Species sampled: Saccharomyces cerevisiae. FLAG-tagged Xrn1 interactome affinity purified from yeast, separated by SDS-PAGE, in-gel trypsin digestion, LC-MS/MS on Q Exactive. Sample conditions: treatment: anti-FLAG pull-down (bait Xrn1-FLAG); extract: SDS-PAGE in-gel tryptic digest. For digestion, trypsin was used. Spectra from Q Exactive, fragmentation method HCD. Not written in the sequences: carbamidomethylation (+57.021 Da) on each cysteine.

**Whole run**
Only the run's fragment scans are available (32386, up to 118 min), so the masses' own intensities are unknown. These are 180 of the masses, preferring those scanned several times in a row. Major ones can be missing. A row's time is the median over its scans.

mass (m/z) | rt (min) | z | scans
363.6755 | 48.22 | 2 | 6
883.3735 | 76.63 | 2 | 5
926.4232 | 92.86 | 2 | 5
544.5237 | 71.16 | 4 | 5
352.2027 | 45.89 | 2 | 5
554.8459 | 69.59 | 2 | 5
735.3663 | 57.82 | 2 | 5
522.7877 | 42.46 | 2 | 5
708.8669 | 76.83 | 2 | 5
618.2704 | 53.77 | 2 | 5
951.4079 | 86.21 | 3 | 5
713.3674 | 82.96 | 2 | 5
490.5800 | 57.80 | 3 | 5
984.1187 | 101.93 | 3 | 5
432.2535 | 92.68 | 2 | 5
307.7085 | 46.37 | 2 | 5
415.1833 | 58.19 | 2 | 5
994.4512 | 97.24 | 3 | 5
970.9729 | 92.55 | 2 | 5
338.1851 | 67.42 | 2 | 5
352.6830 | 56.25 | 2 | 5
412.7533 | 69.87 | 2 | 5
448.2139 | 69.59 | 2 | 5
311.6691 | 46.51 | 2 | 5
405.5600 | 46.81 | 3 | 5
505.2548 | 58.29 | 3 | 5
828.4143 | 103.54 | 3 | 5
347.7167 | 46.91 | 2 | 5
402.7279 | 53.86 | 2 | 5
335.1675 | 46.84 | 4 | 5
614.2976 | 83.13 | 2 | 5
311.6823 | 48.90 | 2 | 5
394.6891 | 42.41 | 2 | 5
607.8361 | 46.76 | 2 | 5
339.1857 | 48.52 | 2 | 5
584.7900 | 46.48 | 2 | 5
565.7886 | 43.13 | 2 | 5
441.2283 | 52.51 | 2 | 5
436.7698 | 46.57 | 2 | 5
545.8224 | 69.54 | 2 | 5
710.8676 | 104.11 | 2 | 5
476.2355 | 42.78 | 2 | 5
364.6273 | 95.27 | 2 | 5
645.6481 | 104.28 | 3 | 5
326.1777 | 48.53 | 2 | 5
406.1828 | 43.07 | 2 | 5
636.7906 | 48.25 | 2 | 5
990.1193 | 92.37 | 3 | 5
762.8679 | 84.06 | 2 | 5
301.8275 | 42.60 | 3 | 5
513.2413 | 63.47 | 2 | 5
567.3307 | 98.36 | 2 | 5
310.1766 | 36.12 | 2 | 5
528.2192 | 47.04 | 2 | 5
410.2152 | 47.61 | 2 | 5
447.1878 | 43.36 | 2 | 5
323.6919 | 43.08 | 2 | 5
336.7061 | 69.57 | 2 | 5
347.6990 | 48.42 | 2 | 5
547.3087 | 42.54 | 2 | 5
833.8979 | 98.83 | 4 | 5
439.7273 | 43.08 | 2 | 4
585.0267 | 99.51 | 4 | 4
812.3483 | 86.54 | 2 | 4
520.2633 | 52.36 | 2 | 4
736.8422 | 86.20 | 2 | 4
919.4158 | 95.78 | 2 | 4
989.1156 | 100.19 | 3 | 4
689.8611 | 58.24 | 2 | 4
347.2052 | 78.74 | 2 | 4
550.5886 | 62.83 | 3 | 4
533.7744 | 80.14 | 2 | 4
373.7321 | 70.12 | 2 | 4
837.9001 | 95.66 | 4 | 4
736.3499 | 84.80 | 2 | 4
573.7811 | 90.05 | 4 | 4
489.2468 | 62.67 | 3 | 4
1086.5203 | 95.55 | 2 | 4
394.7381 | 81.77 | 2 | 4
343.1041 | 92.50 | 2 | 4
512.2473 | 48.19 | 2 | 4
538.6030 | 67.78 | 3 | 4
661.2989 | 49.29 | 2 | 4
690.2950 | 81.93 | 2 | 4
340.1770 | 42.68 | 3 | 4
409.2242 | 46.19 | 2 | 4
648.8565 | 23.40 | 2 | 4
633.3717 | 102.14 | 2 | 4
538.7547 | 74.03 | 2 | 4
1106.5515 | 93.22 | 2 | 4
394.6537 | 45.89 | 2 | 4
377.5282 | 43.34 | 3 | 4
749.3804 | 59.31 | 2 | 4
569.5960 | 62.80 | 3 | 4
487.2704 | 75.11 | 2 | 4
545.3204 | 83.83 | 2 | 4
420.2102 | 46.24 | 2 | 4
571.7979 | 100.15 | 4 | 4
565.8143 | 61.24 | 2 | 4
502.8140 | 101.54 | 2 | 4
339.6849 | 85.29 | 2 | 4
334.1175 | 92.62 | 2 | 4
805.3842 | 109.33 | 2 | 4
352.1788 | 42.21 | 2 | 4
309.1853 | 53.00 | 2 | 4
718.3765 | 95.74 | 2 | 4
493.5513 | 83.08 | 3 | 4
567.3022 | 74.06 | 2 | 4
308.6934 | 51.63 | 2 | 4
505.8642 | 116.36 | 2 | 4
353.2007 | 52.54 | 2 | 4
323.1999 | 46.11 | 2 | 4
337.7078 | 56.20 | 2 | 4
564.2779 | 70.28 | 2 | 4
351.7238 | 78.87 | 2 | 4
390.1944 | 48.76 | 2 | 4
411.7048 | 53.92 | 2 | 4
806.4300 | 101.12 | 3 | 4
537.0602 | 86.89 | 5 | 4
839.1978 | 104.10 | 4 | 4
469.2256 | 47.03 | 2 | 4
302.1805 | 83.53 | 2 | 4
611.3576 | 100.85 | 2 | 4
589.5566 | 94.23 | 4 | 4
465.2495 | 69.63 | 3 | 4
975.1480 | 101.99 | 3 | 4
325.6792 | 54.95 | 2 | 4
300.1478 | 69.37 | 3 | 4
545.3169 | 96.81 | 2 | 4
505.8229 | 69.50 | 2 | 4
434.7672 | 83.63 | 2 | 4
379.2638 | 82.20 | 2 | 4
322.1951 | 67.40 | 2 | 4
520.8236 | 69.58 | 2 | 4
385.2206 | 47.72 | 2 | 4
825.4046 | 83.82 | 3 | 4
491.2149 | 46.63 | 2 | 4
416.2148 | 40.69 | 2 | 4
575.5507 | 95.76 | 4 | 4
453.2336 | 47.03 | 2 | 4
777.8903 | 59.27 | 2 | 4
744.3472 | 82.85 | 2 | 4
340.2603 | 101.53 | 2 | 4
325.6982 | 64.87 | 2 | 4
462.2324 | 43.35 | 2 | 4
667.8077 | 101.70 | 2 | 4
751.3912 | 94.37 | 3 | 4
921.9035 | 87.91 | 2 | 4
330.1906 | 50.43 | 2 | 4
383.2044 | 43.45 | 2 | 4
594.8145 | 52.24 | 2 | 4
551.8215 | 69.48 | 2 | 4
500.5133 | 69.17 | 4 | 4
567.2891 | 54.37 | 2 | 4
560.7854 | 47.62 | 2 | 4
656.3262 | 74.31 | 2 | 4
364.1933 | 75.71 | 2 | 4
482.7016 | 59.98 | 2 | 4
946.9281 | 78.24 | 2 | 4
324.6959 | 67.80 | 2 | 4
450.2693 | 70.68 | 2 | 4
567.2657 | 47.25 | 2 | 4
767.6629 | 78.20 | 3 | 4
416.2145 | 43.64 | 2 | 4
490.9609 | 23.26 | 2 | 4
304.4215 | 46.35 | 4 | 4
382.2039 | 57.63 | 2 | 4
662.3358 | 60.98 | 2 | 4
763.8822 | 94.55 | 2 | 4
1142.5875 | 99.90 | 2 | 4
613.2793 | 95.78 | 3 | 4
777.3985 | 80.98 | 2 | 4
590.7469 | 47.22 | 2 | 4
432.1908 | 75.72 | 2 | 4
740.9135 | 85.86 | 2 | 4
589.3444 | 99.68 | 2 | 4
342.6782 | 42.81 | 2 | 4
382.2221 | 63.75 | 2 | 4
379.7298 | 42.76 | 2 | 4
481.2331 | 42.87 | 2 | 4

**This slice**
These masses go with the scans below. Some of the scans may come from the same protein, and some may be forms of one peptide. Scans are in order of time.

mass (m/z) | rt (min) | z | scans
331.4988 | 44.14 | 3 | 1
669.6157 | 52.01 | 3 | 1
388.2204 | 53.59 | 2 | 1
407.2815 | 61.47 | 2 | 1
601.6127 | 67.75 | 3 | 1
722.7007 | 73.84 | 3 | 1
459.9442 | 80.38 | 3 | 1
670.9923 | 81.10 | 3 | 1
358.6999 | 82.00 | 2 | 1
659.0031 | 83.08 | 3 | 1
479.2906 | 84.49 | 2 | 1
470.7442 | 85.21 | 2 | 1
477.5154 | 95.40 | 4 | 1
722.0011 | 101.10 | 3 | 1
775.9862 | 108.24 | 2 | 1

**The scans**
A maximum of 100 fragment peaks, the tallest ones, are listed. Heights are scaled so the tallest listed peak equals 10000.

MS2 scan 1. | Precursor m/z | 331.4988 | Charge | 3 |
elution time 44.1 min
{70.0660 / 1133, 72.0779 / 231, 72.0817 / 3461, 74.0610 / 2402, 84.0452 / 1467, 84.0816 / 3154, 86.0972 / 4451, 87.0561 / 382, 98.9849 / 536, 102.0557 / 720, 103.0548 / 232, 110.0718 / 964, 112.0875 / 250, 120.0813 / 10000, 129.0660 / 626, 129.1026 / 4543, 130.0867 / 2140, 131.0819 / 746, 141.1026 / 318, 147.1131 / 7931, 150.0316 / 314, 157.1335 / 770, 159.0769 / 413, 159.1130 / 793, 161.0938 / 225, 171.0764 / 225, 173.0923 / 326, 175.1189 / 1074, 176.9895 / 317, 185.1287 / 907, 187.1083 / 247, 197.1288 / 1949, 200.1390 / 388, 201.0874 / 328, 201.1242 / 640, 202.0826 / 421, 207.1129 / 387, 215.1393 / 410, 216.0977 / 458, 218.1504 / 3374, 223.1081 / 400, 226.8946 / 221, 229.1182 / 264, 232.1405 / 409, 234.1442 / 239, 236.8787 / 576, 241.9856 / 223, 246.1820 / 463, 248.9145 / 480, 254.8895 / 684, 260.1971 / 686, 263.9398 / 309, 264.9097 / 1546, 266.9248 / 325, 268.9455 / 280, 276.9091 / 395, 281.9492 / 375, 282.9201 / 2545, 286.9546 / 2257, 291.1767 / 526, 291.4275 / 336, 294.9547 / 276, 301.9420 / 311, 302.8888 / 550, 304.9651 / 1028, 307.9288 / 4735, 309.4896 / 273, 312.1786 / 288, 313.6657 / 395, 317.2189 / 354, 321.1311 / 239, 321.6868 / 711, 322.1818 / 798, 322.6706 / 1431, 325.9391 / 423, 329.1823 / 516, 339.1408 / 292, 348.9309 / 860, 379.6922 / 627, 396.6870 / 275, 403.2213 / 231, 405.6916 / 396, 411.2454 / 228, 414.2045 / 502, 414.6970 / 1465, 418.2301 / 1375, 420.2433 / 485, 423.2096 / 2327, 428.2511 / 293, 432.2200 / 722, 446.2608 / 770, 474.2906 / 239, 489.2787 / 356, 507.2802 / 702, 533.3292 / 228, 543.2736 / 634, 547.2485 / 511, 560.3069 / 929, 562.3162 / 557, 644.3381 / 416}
Peak identities:
72.0817: imm V
74.0610: y1++
84.0816: imm K-NH3
87.0561: imm N
110.0718: imm H
120.0813: imm F
129.1026: y1-H2O
130.0867: y1-NH3
147.1131: y1
207.1129: a2
246.1820: y2
313.6657: y6-H2O++
321.1311: internal SNH-H2O
322.6706: y6++
339.1408: internal SNH
379.6922: y7++
403.2213: y4-NH3
414.2045: y8-H2O++
414.6970: y8-NH3++
420.2433: y4
423.2096: y8++
507.2802: y5
644.3381: y6
Top hit: FSNHSSSVK (confidence 99%)
From: Protein transport protein SEC31 (SEC31, P38968)

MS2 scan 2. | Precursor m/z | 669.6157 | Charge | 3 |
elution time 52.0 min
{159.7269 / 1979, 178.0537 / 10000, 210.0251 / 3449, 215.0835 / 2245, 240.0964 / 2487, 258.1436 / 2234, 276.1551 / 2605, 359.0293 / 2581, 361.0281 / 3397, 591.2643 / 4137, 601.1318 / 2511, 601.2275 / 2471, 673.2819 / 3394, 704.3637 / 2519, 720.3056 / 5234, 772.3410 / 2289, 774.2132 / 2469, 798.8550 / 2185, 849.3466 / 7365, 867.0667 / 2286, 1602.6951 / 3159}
Peak identities:
258.1436: b2
276.1551: y2
591.2643: y5
673.2819: b6
720.3056: y6
772.3410: b7
849.3466: y7
Top hit: EKDNADVEEQEEGEEEK (confidence 90%)
From: Cargo-transport protein YPP1 (YPP1, P46951)

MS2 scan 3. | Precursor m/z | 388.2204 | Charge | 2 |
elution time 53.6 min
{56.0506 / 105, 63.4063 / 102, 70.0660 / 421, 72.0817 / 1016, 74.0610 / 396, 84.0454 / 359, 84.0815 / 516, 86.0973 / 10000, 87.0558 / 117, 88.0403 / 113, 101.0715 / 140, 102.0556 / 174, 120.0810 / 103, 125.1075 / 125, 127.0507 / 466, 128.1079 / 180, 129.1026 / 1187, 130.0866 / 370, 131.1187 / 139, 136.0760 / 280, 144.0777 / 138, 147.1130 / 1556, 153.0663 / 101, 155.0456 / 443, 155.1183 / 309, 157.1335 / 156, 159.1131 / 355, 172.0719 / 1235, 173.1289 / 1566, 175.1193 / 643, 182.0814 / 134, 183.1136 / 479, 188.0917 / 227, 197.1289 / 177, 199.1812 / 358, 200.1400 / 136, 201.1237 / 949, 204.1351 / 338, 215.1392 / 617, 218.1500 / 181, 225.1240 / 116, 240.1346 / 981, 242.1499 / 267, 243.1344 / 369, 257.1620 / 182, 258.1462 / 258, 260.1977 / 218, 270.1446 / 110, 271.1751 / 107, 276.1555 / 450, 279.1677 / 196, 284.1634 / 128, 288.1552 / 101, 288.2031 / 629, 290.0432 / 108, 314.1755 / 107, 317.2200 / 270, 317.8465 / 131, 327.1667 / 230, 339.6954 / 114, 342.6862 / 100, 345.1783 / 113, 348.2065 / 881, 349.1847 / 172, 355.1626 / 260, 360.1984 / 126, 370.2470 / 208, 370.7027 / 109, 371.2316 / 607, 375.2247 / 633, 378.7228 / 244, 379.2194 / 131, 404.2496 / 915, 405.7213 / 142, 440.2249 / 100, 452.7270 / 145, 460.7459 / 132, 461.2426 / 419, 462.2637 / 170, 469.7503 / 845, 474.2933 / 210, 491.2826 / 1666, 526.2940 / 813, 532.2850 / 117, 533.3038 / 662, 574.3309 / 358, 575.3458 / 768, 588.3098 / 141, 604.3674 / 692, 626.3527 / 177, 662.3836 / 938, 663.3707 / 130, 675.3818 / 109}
Peak identities:
84.0815: imm K-NH3
86.0973: imm L/I
87.0558: imm N
129.1026: y1-H2O
130.0866: y1-NH3
144.0777: a2
147.1130: y1
155.0456: b2-NH3
172.0719: b2
173.1289: internal IS-CO
183.1136: internal IS-H2O
201.1237: internal IS
240.1346: internal SGL-H2O
257.1620: a3
258.1462: internal SGL
260.1977: y2
270.1446: internal ISS-H2O
288.1552: internal ISS
317.2200: y3
345.1783: internal ISSG
355.1626: b4-NH3
404.2496: y4
491.2826: y5
604.3674: y6
Top hit: GNISSGLK (confidence 99%)
From: Essential nuclear protein 1 (ENP1, P38333)

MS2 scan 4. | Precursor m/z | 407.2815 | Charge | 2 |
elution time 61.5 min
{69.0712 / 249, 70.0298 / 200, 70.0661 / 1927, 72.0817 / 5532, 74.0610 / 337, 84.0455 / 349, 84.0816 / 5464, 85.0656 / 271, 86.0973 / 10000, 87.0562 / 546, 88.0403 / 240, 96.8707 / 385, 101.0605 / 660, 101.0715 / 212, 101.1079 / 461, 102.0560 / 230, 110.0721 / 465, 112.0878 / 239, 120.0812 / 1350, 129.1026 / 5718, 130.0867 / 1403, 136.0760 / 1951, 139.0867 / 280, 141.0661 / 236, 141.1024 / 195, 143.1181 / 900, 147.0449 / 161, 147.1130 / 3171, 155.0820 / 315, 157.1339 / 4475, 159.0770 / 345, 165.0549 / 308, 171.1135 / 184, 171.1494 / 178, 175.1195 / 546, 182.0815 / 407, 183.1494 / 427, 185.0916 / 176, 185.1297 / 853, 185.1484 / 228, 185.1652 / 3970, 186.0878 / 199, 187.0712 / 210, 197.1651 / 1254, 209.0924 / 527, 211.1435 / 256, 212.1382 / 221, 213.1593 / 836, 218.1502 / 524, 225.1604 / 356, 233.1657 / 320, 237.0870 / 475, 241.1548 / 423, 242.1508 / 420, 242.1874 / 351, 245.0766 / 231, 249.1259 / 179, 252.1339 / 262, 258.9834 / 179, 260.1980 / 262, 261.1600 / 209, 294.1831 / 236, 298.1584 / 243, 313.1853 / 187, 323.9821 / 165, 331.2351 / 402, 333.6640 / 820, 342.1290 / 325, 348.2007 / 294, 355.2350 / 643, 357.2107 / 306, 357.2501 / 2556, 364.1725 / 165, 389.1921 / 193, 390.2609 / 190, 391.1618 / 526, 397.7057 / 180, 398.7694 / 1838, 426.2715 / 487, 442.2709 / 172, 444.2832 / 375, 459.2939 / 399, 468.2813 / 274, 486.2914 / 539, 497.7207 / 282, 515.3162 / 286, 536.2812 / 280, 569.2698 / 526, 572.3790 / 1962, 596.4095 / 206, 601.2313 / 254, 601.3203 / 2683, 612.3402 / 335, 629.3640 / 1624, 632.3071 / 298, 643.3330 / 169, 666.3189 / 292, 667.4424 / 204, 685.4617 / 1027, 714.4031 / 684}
Peak identities:
84.0455: imm Q-NH3
84.0816: imm K-NH3
86.0973: imm L/I
101.0715: imm Q
101.1079: a1
129.1026: y1-H2O
130.0867: y1-NH3
147.1130: y1
218.1502: y2
225.1604: b2-NH3
233.1657: b4-H2O++
242.1874: b2
313.1853: internal QLA
331.2351: y3
355.2350: internal ILQ
398.7694: prec-NH3++
426.2715: internal LQLA
442.2709: y4-NH3
459.2939: y4
572.3790: y5
596.4095: b5
667.4424: b6
685.4617: y6
Top hit: KILQLAK (confidence 99%)
From: Essential nuclear protein 1 (ENP1, P38333)
Apparently also in the isolation window: VIDEPIK/2 at m/z 407.24, with b2 213.1593, y2 260.1980, y3 357.2501, y4 486.2914, y5 601.3203, y6 714.4031

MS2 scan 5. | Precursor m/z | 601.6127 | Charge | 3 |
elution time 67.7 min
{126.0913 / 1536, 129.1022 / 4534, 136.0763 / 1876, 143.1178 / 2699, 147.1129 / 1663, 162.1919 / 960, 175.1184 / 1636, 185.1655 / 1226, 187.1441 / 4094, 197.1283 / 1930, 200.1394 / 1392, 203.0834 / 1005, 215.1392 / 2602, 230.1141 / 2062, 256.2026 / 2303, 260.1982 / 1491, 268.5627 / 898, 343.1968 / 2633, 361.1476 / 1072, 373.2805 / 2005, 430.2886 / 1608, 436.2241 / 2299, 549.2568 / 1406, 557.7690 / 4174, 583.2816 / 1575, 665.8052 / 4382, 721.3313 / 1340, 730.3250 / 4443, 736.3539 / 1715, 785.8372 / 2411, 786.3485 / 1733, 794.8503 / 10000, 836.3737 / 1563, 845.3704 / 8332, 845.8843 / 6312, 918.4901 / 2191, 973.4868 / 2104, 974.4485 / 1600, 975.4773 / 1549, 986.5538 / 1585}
Peak identities:
136.0763: imm Y
175.1184: y1
187.1441: a2
197.1283: b2-H2O
215.1392: b2
430.2886: y3
436.2241: y6++
549.2568: y8-NH3++
557.7690: y8++
665.8052: y10++
730.3250: y11++
785.8372: y12-H2O++
794.8503: y12++
836.3737: y13-H2O++
845.3704: y13++
Top hit: ITEETDQDYYDVRR (confidence 99%)
From: U3 small nucleolar RNA-associated protein 10 (UTP10, P42945)

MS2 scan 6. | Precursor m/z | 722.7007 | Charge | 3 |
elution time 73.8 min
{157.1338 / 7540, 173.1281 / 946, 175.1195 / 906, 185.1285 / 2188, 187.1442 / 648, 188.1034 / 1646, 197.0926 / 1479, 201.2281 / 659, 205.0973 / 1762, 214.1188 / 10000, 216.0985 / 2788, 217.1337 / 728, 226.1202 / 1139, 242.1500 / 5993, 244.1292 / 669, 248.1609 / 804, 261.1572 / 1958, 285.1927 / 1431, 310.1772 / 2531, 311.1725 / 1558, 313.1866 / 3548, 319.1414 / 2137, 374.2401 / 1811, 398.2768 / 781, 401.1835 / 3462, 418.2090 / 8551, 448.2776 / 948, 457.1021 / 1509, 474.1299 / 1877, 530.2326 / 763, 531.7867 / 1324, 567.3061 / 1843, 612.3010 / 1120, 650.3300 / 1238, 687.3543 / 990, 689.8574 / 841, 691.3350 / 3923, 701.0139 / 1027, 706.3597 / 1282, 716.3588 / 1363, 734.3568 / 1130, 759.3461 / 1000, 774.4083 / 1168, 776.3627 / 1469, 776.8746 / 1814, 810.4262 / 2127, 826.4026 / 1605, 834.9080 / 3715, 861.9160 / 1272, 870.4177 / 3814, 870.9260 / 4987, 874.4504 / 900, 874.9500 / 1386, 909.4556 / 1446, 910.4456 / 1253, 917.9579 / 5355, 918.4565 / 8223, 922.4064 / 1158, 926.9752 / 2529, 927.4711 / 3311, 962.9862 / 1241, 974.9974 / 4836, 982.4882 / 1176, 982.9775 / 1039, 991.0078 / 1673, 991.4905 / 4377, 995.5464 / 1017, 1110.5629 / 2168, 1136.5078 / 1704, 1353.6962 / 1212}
Peak identities:
157.1338: a2
185.1285: b2
242.1500: b3
244.1292: y2-NH3
261.1572: y2
285.1927: a4
313.1866: b4
374.2401: y3
716.3588: prec-H2O+++
734.3568: y13++
826.4026: y15-NH3++
834.9080: y15++
861.9160: y16-NH3++
870.4177: y16++
870.9260: y16++ M+1
917.9579: y17-H2O++
918.4565: y17-NH3++
926.9752: y17++
927.4711: y17++ M+1
982.4882: y19-NH3++
991.0078: y19++
995.5464: y8
1110.5629: y9
1353.6962: y12
Top hit: AIGALASNNSGVDEHNQILNK with an M+1 precursor (confidence 20%); or AIGALASN[+0.9840]NSGVDEHNQILNK (confidence 20%); or AIGALASNN[+0.9840]SGVDEHNQILNK (confidence 10%)
From: U3 small nucleolar RNA-associated protein 10 (UTP10, P42945), if the peptide is right

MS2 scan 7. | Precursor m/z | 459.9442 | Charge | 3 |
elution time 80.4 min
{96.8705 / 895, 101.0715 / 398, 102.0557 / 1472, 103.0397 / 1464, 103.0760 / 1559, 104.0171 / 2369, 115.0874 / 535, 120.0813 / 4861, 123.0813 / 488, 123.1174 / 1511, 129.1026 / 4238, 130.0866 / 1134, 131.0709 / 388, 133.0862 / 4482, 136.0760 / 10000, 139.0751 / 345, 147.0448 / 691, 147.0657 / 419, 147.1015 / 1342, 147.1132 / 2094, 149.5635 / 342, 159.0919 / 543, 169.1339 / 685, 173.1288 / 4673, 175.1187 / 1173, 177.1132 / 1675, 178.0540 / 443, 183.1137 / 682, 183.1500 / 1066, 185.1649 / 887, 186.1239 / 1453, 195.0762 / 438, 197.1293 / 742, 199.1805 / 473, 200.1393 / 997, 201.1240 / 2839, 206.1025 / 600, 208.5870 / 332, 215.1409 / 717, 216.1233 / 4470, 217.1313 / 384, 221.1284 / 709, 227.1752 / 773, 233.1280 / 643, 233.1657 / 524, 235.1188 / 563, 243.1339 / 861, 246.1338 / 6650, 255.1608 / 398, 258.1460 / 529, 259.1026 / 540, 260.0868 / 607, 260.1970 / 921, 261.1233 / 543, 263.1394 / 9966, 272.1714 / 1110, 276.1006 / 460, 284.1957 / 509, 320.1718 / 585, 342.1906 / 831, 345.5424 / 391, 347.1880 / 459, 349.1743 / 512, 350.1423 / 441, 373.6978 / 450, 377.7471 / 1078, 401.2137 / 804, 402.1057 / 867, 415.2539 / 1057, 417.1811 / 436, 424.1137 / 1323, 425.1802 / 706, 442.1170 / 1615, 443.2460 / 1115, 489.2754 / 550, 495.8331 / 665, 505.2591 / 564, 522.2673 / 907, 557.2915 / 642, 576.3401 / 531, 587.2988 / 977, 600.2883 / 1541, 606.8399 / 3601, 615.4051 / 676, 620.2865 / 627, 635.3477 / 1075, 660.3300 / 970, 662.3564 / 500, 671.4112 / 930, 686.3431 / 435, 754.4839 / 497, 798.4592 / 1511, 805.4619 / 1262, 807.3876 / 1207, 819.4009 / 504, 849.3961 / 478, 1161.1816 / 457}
Peak identities: -
Top hit: unassigned

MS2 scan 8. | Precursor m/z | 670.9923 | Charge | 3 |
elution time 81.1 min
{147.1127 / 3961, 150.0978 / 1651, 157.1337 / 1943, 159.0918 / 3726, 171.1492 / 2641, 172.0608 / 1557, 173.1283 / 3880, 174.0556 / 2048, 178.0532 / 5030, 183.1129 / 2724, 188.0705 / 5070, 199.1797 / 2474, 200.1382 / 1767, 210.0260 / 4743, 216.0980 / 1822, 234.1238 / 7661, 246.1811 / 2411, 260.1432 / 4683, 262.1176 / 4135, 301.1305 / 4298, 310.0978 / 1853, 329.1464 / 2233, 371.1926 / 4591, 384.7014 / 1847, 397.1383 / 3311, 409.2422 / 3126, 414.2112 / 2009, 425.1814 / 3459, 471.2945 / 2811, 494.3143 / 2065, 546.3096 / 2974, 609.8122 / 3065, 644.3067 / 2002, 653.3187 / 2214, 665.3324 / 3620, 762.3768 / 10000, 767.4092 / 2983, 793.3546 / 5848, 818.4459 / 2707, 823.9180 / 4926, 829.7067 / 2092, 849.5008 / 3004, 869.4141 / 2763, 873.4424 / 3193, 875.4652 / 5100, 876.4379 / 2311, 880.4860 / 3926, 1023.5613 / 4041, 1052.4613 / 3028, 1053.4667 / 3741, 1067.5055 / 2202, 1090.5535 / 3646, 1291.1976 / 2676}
Peak identities:
147.1127: y1
246.1811: y2
409.2422: y3
609.8122: y10++
644.3067: y5-NH3
762.3768: y6
793.3546: b6
875.4652: y7
1090.5535: y9
Top hit: KFDECIQNTITDHYVK (confidence 99%)
From: Glutathione reductase (GLR1, P41921)

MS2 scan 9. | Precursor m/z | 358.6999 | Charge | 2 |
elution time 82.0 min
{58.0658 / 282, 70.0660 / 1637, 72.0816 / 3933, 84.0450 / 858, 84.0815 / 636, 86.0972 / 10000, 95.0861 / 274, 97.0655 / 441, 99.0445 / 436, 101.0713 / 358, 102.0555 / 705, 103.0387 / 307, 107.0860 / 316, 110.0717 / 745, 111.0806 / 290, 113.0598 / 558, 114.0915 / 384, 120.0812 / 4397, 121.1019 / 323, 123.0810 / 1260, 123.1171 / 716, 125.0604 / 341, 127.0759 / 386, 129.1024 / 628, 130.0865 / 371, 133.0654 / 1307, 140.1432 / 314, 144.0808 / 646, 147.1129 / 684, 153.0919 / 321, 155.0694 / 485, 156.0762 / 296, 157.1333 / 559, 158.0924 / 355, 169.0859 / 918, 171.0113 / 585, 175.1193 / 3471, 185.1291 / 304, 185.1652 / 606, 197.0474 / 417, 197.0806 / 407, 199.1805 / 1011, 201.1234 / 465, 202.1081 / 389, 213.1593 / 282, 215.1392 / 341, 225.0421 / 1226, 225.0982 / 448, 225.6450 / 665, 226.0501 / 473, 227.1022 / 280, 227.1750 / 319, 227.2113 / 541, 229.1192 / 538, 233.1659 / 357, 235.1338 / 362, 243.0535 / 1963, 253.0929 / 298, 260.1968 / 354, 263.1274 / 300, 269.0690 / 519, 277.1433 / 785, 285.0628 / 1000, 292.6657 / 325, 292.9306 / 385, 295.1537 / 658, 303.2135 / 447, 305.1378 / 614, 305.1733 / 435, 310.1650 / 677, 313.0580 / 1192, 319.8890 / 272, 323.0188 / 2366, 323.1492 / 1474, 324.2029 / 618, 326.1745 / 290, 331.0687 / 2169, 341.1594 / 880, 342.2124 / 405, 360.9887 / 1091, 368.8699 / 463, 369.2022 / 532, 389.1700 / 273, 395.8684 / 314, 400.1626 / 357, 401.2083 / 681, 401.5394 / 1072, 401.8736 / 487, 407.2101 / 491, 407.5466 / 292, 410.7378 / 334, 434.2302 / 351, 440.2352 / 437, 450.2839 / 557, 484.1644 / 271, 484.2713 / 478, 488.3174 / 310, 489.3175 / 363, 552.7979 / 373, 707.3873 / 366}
Peak identities: -
Top hit: unknown

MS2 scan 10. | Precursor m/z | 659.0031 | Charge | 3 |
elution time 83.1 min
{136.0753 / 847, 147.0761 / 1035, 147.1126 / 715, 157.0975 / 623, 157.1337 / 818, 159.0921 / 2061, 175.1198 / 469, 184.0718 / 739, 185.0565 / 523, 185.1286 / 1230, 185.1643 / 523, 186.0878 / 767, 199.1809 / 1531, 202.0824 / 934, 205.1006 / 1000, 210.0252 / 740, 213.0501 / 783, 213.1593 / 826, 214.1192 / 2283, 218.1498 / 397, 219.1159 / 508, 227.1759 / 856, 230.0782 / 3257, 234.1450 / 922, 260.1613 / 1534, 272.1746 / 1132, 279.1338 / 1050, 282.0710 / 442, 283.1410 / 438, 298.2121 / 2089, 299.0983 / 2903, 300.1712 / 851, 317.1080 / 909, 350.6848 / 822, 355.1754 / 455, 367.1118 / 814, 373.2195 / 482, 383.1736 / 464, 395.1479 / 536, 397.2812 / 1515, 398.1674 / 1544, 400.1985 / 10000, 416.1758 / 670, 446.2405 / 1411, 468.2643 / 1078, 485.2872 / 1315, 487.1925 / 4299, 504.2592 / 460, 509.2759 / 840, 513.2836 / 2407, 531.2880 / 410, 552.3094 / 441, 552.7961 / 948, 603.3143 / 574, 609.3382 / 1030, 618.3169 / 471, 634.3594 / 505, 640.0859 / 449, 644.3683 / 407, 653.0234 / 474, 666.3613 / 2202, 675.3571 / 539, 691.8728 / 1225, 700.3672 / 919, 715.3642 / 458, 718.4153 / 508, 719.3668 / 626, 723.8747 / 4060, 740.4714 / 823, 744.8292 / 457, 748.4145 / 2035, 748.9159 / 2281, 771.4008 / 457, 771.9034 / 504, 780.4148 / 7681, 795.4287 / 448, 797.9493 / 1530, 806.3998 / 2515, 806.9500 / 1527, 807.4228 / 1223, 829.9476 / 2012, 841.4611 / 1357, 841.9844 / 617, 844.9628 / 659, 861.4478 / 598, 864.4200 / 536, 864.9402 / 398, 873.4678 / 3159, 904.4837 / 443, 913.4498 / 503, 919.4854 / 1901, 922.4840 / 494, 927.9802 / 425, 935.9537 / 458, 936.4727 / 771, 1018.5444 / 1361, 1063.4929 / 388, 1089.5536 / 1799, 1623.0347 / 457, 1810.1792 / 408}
Peak identities:
147.1126: y1
202.0824: a2
213.0501: b2-NH3
230.0782: b2
234.1450: y2
299.0983: b3-H2O
317.1080: b3
398.1674: b4-H2O
416.1758: b4
509.2759: y9++
552.7961: y10++
609.3382: y11++
618.3169: y6-H2O
634.3594: y12-CH4SO++
666.3613: y12++
691.8728: y13-CH4SO++
715.3642: y13-NH3++
723.8747: y13++
748.4145: y14-CH4SO++
748.9159: y14-CH4SO++ M+1
771.4008: y14-H2O++
771.9034: y14-NH3++
780.4148: y14++
797.9493: y15-CH4SO++
829.9476: y15++
841.4611: y16-CH4SO++
861.4478: y8
864.9402: y16-NH3++
873.4678: y16++
Top hit: NDSVLDNLSRPQLAAM[+15.9949]SK (confidence 99%)
From: Mitochondrial distribution and morphology protein 38 (MDM38, Q08179)

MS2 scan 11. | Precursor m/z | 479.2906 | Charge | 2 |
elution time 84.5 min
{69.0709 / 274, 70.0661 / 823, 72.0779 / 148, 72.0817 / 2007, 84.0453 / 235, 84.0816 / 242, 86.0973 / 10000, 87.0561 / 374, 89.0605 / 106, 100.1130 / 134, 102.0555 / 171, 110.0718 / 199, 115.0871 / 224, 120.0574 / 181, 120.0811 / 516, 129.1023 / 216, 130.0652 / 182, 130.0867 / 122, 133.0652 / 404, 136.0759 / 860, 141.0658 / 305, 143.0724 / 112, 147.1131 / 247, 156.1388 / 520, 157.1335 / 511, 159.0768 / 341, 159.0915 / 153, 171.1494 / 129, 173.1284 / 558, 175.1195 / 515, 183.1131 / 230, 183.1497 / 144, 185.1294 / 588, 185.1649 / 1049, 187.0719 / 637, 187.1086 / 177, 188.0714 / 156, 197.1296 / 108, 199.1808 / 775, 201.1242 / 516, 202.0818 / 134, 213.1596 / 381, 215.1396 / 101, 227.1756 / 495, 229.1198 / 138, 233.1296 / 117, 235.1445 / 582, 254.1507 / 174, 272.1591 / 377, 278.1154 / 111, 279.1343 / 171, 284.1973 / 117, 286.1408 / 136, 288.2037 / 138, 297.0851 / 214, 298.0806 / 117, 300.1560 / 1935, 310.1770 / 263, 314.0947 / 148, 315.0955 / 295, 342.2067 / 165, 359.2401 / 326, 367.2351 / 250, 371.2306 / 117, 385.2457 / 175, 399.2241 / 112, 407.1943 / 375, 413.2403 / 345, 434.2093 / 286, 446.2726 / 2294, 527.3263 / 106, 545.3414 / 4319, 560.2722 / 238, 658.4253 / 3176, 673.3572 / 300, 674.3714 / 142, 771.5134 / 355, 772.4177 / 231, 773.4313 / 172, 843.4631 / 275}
Peak identities:
72.0817: imm V
86.0973: imm L/I
157.1335: internal AI-CO
159.0768: a2
175.1195: y1
185.1294: internal AI
185.1649: internal LV-CO
187.0719: b2
187.1086: internal VS
199.1808: internal IL-CO
201.1242: internal DI-CO
213.1596: internal LV
227.1756: internal IL
229.1198: internal DI
272.1591: a3
288.2037: y2
300.1560: b3
359.2401: y3
371.2306: internal LVSA
385.2457: a4
413.2403: b4
446.2726: y4
527.3263: y5-H2O
545.3414: y5
658.4253: y6
771.5134: y7
Top hit: ADILVSAIR (confidence 99%)
From: U3 small nucleolar RNA-associated protein 10 (UTP10, P42945)

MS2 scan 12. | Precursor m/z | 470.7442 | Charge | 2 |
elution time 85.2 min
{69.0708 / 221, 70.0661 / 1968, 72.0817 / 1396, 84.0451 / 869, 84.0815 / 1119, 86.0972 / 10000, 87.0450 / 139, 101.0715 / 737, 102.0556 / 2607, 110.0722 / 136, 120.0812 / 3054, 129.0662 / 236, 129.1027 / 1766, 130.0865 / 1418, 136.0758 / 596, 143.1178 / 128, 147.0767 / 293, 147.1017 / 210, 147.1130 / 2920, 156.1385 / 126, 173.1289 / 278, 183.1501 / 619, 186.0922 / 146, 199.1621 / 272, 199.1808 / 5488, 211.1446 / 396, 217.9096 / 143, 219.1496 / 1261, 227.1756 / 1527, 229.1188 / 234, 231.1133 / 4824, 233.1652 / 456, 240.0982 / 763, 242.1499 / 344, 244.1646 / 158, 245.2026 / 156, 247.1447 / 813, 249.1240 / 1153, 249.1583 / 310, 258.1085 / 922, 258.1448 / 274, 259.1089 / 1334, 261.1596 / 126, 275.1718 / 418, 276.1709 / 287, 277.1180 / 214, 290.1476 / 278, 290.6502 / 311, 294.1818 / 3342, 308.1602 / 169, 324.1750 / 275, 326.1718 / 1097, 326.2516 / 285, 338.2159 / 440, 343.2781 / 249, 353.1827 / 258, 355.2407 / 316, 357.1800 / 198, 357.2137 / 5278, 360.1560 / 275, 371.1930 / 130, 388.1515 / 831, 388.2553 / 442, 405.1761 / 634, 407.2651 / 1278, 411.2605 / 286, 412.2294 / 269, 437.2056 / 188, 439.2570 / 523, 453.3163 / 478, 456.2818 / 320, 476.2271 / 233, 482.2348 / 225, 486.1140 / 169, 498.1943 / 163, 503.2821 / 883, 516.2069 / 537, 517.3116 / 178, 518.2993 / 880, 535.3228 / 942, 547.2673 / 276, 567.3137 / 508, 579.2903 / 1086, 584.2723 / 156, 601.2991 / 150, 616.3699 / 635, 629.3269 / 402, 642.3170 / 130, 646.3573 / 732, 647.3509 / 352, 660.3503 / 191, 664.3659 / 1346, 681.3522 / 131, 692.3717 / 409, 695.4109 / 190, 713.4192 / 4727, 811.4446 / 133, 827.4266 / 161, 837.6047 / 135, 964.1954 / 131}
Peak identities:
84.0451: imm E-H2O
84.0815: imm K-NH3
86.0972: imm L/I
101.0715: imm Q
102.0556: a1
120.0812: imm F
129.1027: y1-H2O
130.0865: y1-NH3
147.1130: y1
249.1240: a2
259.1089: b2-H2O
276.1709: y2-H2O
277.1180: b2
294.1818: y2
324.1750: y5-NH3++
353.1827: internal EQI-H2O
371.1930: internal EQI
388.1515: b3-H2O
405.1761: internal FEQ
407.2651: y3
516.2069: b4-H2O
517.3116: y4-H2O
518.2993: y4-NH3
535.3228: y4
646.3573: y5-H2O
664.3659: y5
Top hit: EFEQIFK (confidence 99%)
From: Exportin-1 (CRM1, P30822)
Apparently also in the isolation window: ILPLDLQK/2 at m/z 470.30, with b2 227.1756, y2 275.1718, y3 388.2553, y4 503.2821, y5 616.3699, y6 713.4192

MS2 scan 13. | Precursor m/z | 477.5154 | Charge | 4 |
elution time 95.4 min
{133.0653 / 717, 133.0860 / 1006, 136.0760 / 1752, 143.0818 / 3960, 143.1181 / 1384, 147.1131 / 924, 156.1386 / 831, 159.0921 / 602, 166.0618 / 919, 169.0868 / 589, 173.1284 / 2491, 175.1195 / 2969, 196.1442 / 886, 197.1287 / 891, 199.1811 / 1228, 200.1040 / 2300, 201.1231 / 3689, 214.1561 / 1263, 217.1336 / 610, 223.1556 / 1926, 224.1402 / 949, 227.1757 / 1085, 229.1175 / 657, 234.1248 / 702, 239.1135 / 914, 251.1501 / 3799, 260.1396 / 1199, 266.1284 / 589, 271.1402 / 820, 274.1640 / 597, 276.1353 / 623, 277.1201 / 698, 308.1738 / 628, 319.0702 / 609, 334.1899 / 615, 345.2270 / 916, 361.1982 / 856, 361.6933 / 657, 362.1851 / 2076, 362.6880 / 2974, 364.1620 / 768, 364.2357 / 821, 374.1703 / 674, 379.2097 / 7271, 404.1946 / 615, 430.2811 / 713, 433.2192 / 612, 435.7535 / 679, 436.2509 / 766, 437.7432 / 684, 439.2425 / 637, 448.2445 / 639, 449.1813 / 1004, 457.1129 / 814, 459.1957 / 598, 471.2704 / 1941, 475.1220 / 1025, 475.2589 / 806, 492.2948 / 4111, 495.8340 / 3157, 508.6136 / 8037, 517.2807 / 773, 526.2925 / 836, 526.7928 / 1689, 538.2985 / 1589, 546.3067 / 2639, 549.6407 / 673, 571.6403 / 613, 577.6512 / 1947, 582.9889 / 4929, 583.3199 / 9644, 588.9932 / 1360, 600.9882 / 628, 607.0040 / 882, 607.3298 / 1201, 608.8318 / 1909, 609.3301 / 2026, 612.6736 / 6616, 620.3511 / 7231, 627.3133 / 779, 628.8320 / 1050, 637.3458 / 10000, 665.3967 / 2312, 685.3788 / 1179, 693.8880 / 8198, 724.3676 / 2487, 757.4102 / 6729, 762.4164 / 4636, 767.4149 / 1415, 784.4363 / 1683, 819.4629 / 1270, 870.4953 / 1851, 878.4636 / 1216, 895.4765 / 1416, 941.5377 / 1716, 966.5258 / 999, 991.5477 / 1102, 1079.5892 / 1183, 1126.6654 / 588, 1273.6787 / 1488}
Peak identities:
143.0818: b2
175.1195: y1
200.1040: internal AQ
223.1556: internal LH-CO
251.1501: internal LH
271.1402: b3
276.1353: internal FQ
308.1738: internal HLG
345.2270: y3
364.2357: internal LHL
379.2097: y6++
404.1946: internal GFQA
435.7535: y7++
471.2704: y8++
492.2948: y4
508.6136: y13+++
526.7928: y9-NH3++
546.3067: y14+++
588.9932: y15+++
608.8318: y10++
609.3301: y10++ M+1
612.6736: y16+++
620.3511: y5
628.8320: y11-NH3++
637.3458: y11++
685.3788: y12-NH3++
693.8880: y12++
757.4102: y6
762.4164: y13++
870.4953: y7
941.5377: y8
966.5258: b9
1273.6787: y11
Top hit: AAQLHLGFQALHQFAVR (confidence 99%)
From: Ubiquitin-activating enzyme E1 1 (UBA1, P22515)

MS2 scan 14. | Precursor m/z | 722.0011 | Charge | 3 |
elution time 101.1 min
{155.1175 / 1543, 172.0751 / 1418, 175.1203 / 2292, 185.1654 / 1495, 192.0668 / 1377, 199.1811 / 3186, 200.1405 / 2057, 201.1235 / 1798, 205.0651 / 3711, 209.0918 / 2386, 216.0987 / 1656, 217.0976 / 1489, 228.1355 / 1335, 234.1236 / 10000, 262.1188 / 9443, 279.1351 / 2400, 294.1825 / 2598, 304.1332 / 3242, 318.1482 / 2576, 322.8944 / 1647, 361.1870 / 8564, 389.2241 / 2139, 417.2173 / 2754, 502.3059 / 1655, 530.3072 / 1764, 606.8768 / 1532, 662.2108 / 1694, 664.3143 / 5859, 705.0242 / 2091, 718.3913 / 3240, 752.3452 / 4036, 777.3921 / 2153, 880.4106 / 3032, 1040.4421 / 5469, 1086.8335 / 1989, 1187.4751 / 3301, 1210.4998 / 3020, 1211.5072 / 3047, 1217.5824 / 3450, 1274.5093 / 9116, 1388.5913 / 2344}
Peak identities:
201.1235: internal IS
205.0651: internal GM[+15.9949]
234.1236: a2
262.1188: b2
294.1825: y2
304.1332: internal VGM[+15.9949]
318.1482: internal GM[+15.9949]I
361.1870: b3
417.2173: internal VGM[+15.9949]I
664.3143: b6
752.3452: y6
777.3921: b7
880.4106: y7
1040.4421: y8
1187.4751: y9
1274.5093: y10
Top hit: NFVVGM[+15.9949]IISM[+15.9949]CQDDEVFK (confidence 99%)
From: Exportin-1 (CRM1, P30822)

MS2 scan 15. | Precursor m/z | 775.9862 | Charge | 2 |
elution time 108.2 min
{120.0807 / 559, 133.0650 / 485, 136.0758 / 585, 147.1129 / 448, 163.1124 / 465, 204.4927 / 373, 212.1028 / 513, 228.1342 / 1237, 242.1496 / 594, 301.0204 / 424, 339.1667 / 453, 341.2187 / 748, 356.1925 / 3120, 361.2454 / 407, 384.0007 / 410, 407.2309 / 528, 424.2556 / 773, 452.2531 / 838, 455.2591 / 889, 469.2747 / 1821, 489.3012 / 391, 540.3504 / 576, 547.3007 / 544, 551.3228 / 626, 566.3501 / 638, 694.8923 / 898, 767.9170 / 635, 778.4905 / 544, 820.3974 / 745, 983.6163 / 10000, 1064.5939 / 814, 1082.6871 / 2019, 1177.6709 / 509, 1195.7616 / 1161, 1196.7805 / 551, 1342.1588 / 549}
Peak identities:
147.1129: y1
228.1342: b2
242.1496: internal QL
339.1667: b3-NH3
341.2187: internal QLV
356.1925: b3
452.2531: b4-NH3
455.2591: internal NQLV
469.2747: b4
547.3007: y5
551.3228: b5-NH3
778.4905: b7
983.6163: y9
1082.6871: y10
1195.7616: y11
Top hit: LNQLVPILLEISAK (confidence 90%)
From: U3 small nucleolar RNA-associated protein 10 (UTP10, P42945)

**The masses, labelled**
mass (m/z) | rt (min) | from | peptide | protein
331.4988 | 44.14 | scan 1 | FSNHSSSVK | SEC31
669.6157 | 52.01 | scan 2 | EKDNADVEEQEEGEEEK | YPP1
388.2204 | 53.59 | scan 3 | GNISSGLK | ENP1
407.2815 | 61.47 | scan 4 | KILQLAK | ENP1
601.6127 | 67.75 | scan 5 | ITEETDQDYYDVRR | UTP10
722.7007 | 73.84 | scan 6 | AIGALASNNSGVDEHNQILNK with an M+1 precursor (only a guess) | UTP10, if the peptide is right
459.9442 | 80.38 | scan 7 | unassigned | -
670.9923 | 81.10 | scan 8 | KFDECIQNTITDHYVK | GLR1
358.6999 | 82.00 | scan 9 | unassigned | -
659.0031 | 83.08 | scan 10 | NDSVLDNLSRPQLAAM[+15.9949]SK | MDM38
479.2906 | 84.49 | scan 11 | ADILVSAIR | UTP10
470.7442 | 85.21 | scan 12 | EFEQIFK | CRM1
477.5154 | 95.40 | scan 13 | AAQLHLGFQALHQFAVR | UBA1
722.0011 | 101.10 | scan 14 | NFVVGM[+15.9949]IISM[+15.9949]CQDDEVFK | CRM1
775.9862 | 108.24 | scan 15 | LNQLVPILLEISAK | UTP10

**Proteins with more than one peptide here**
- Scans 3 and 4: 2 peptides of Essential nuclear protein 1 (ENP1, P38333). These scans cover residues 61-67 and 192-199 of its 483 residues.
- Scans 5, 11 and 15: 3 peptides of U3 small nucleolar RNA-associated protein 10 (UTP10, P42945). These scans cover residues 231-244, 922-930 and 1143-1156 of its 1769 residues. Scan 6 may belong here too.
- Scans 12 and 14: 2 peptides of Exportin-1 (CRM1, P30822). These scans cover residues 92-109 and 189-195 of its 1084 residues.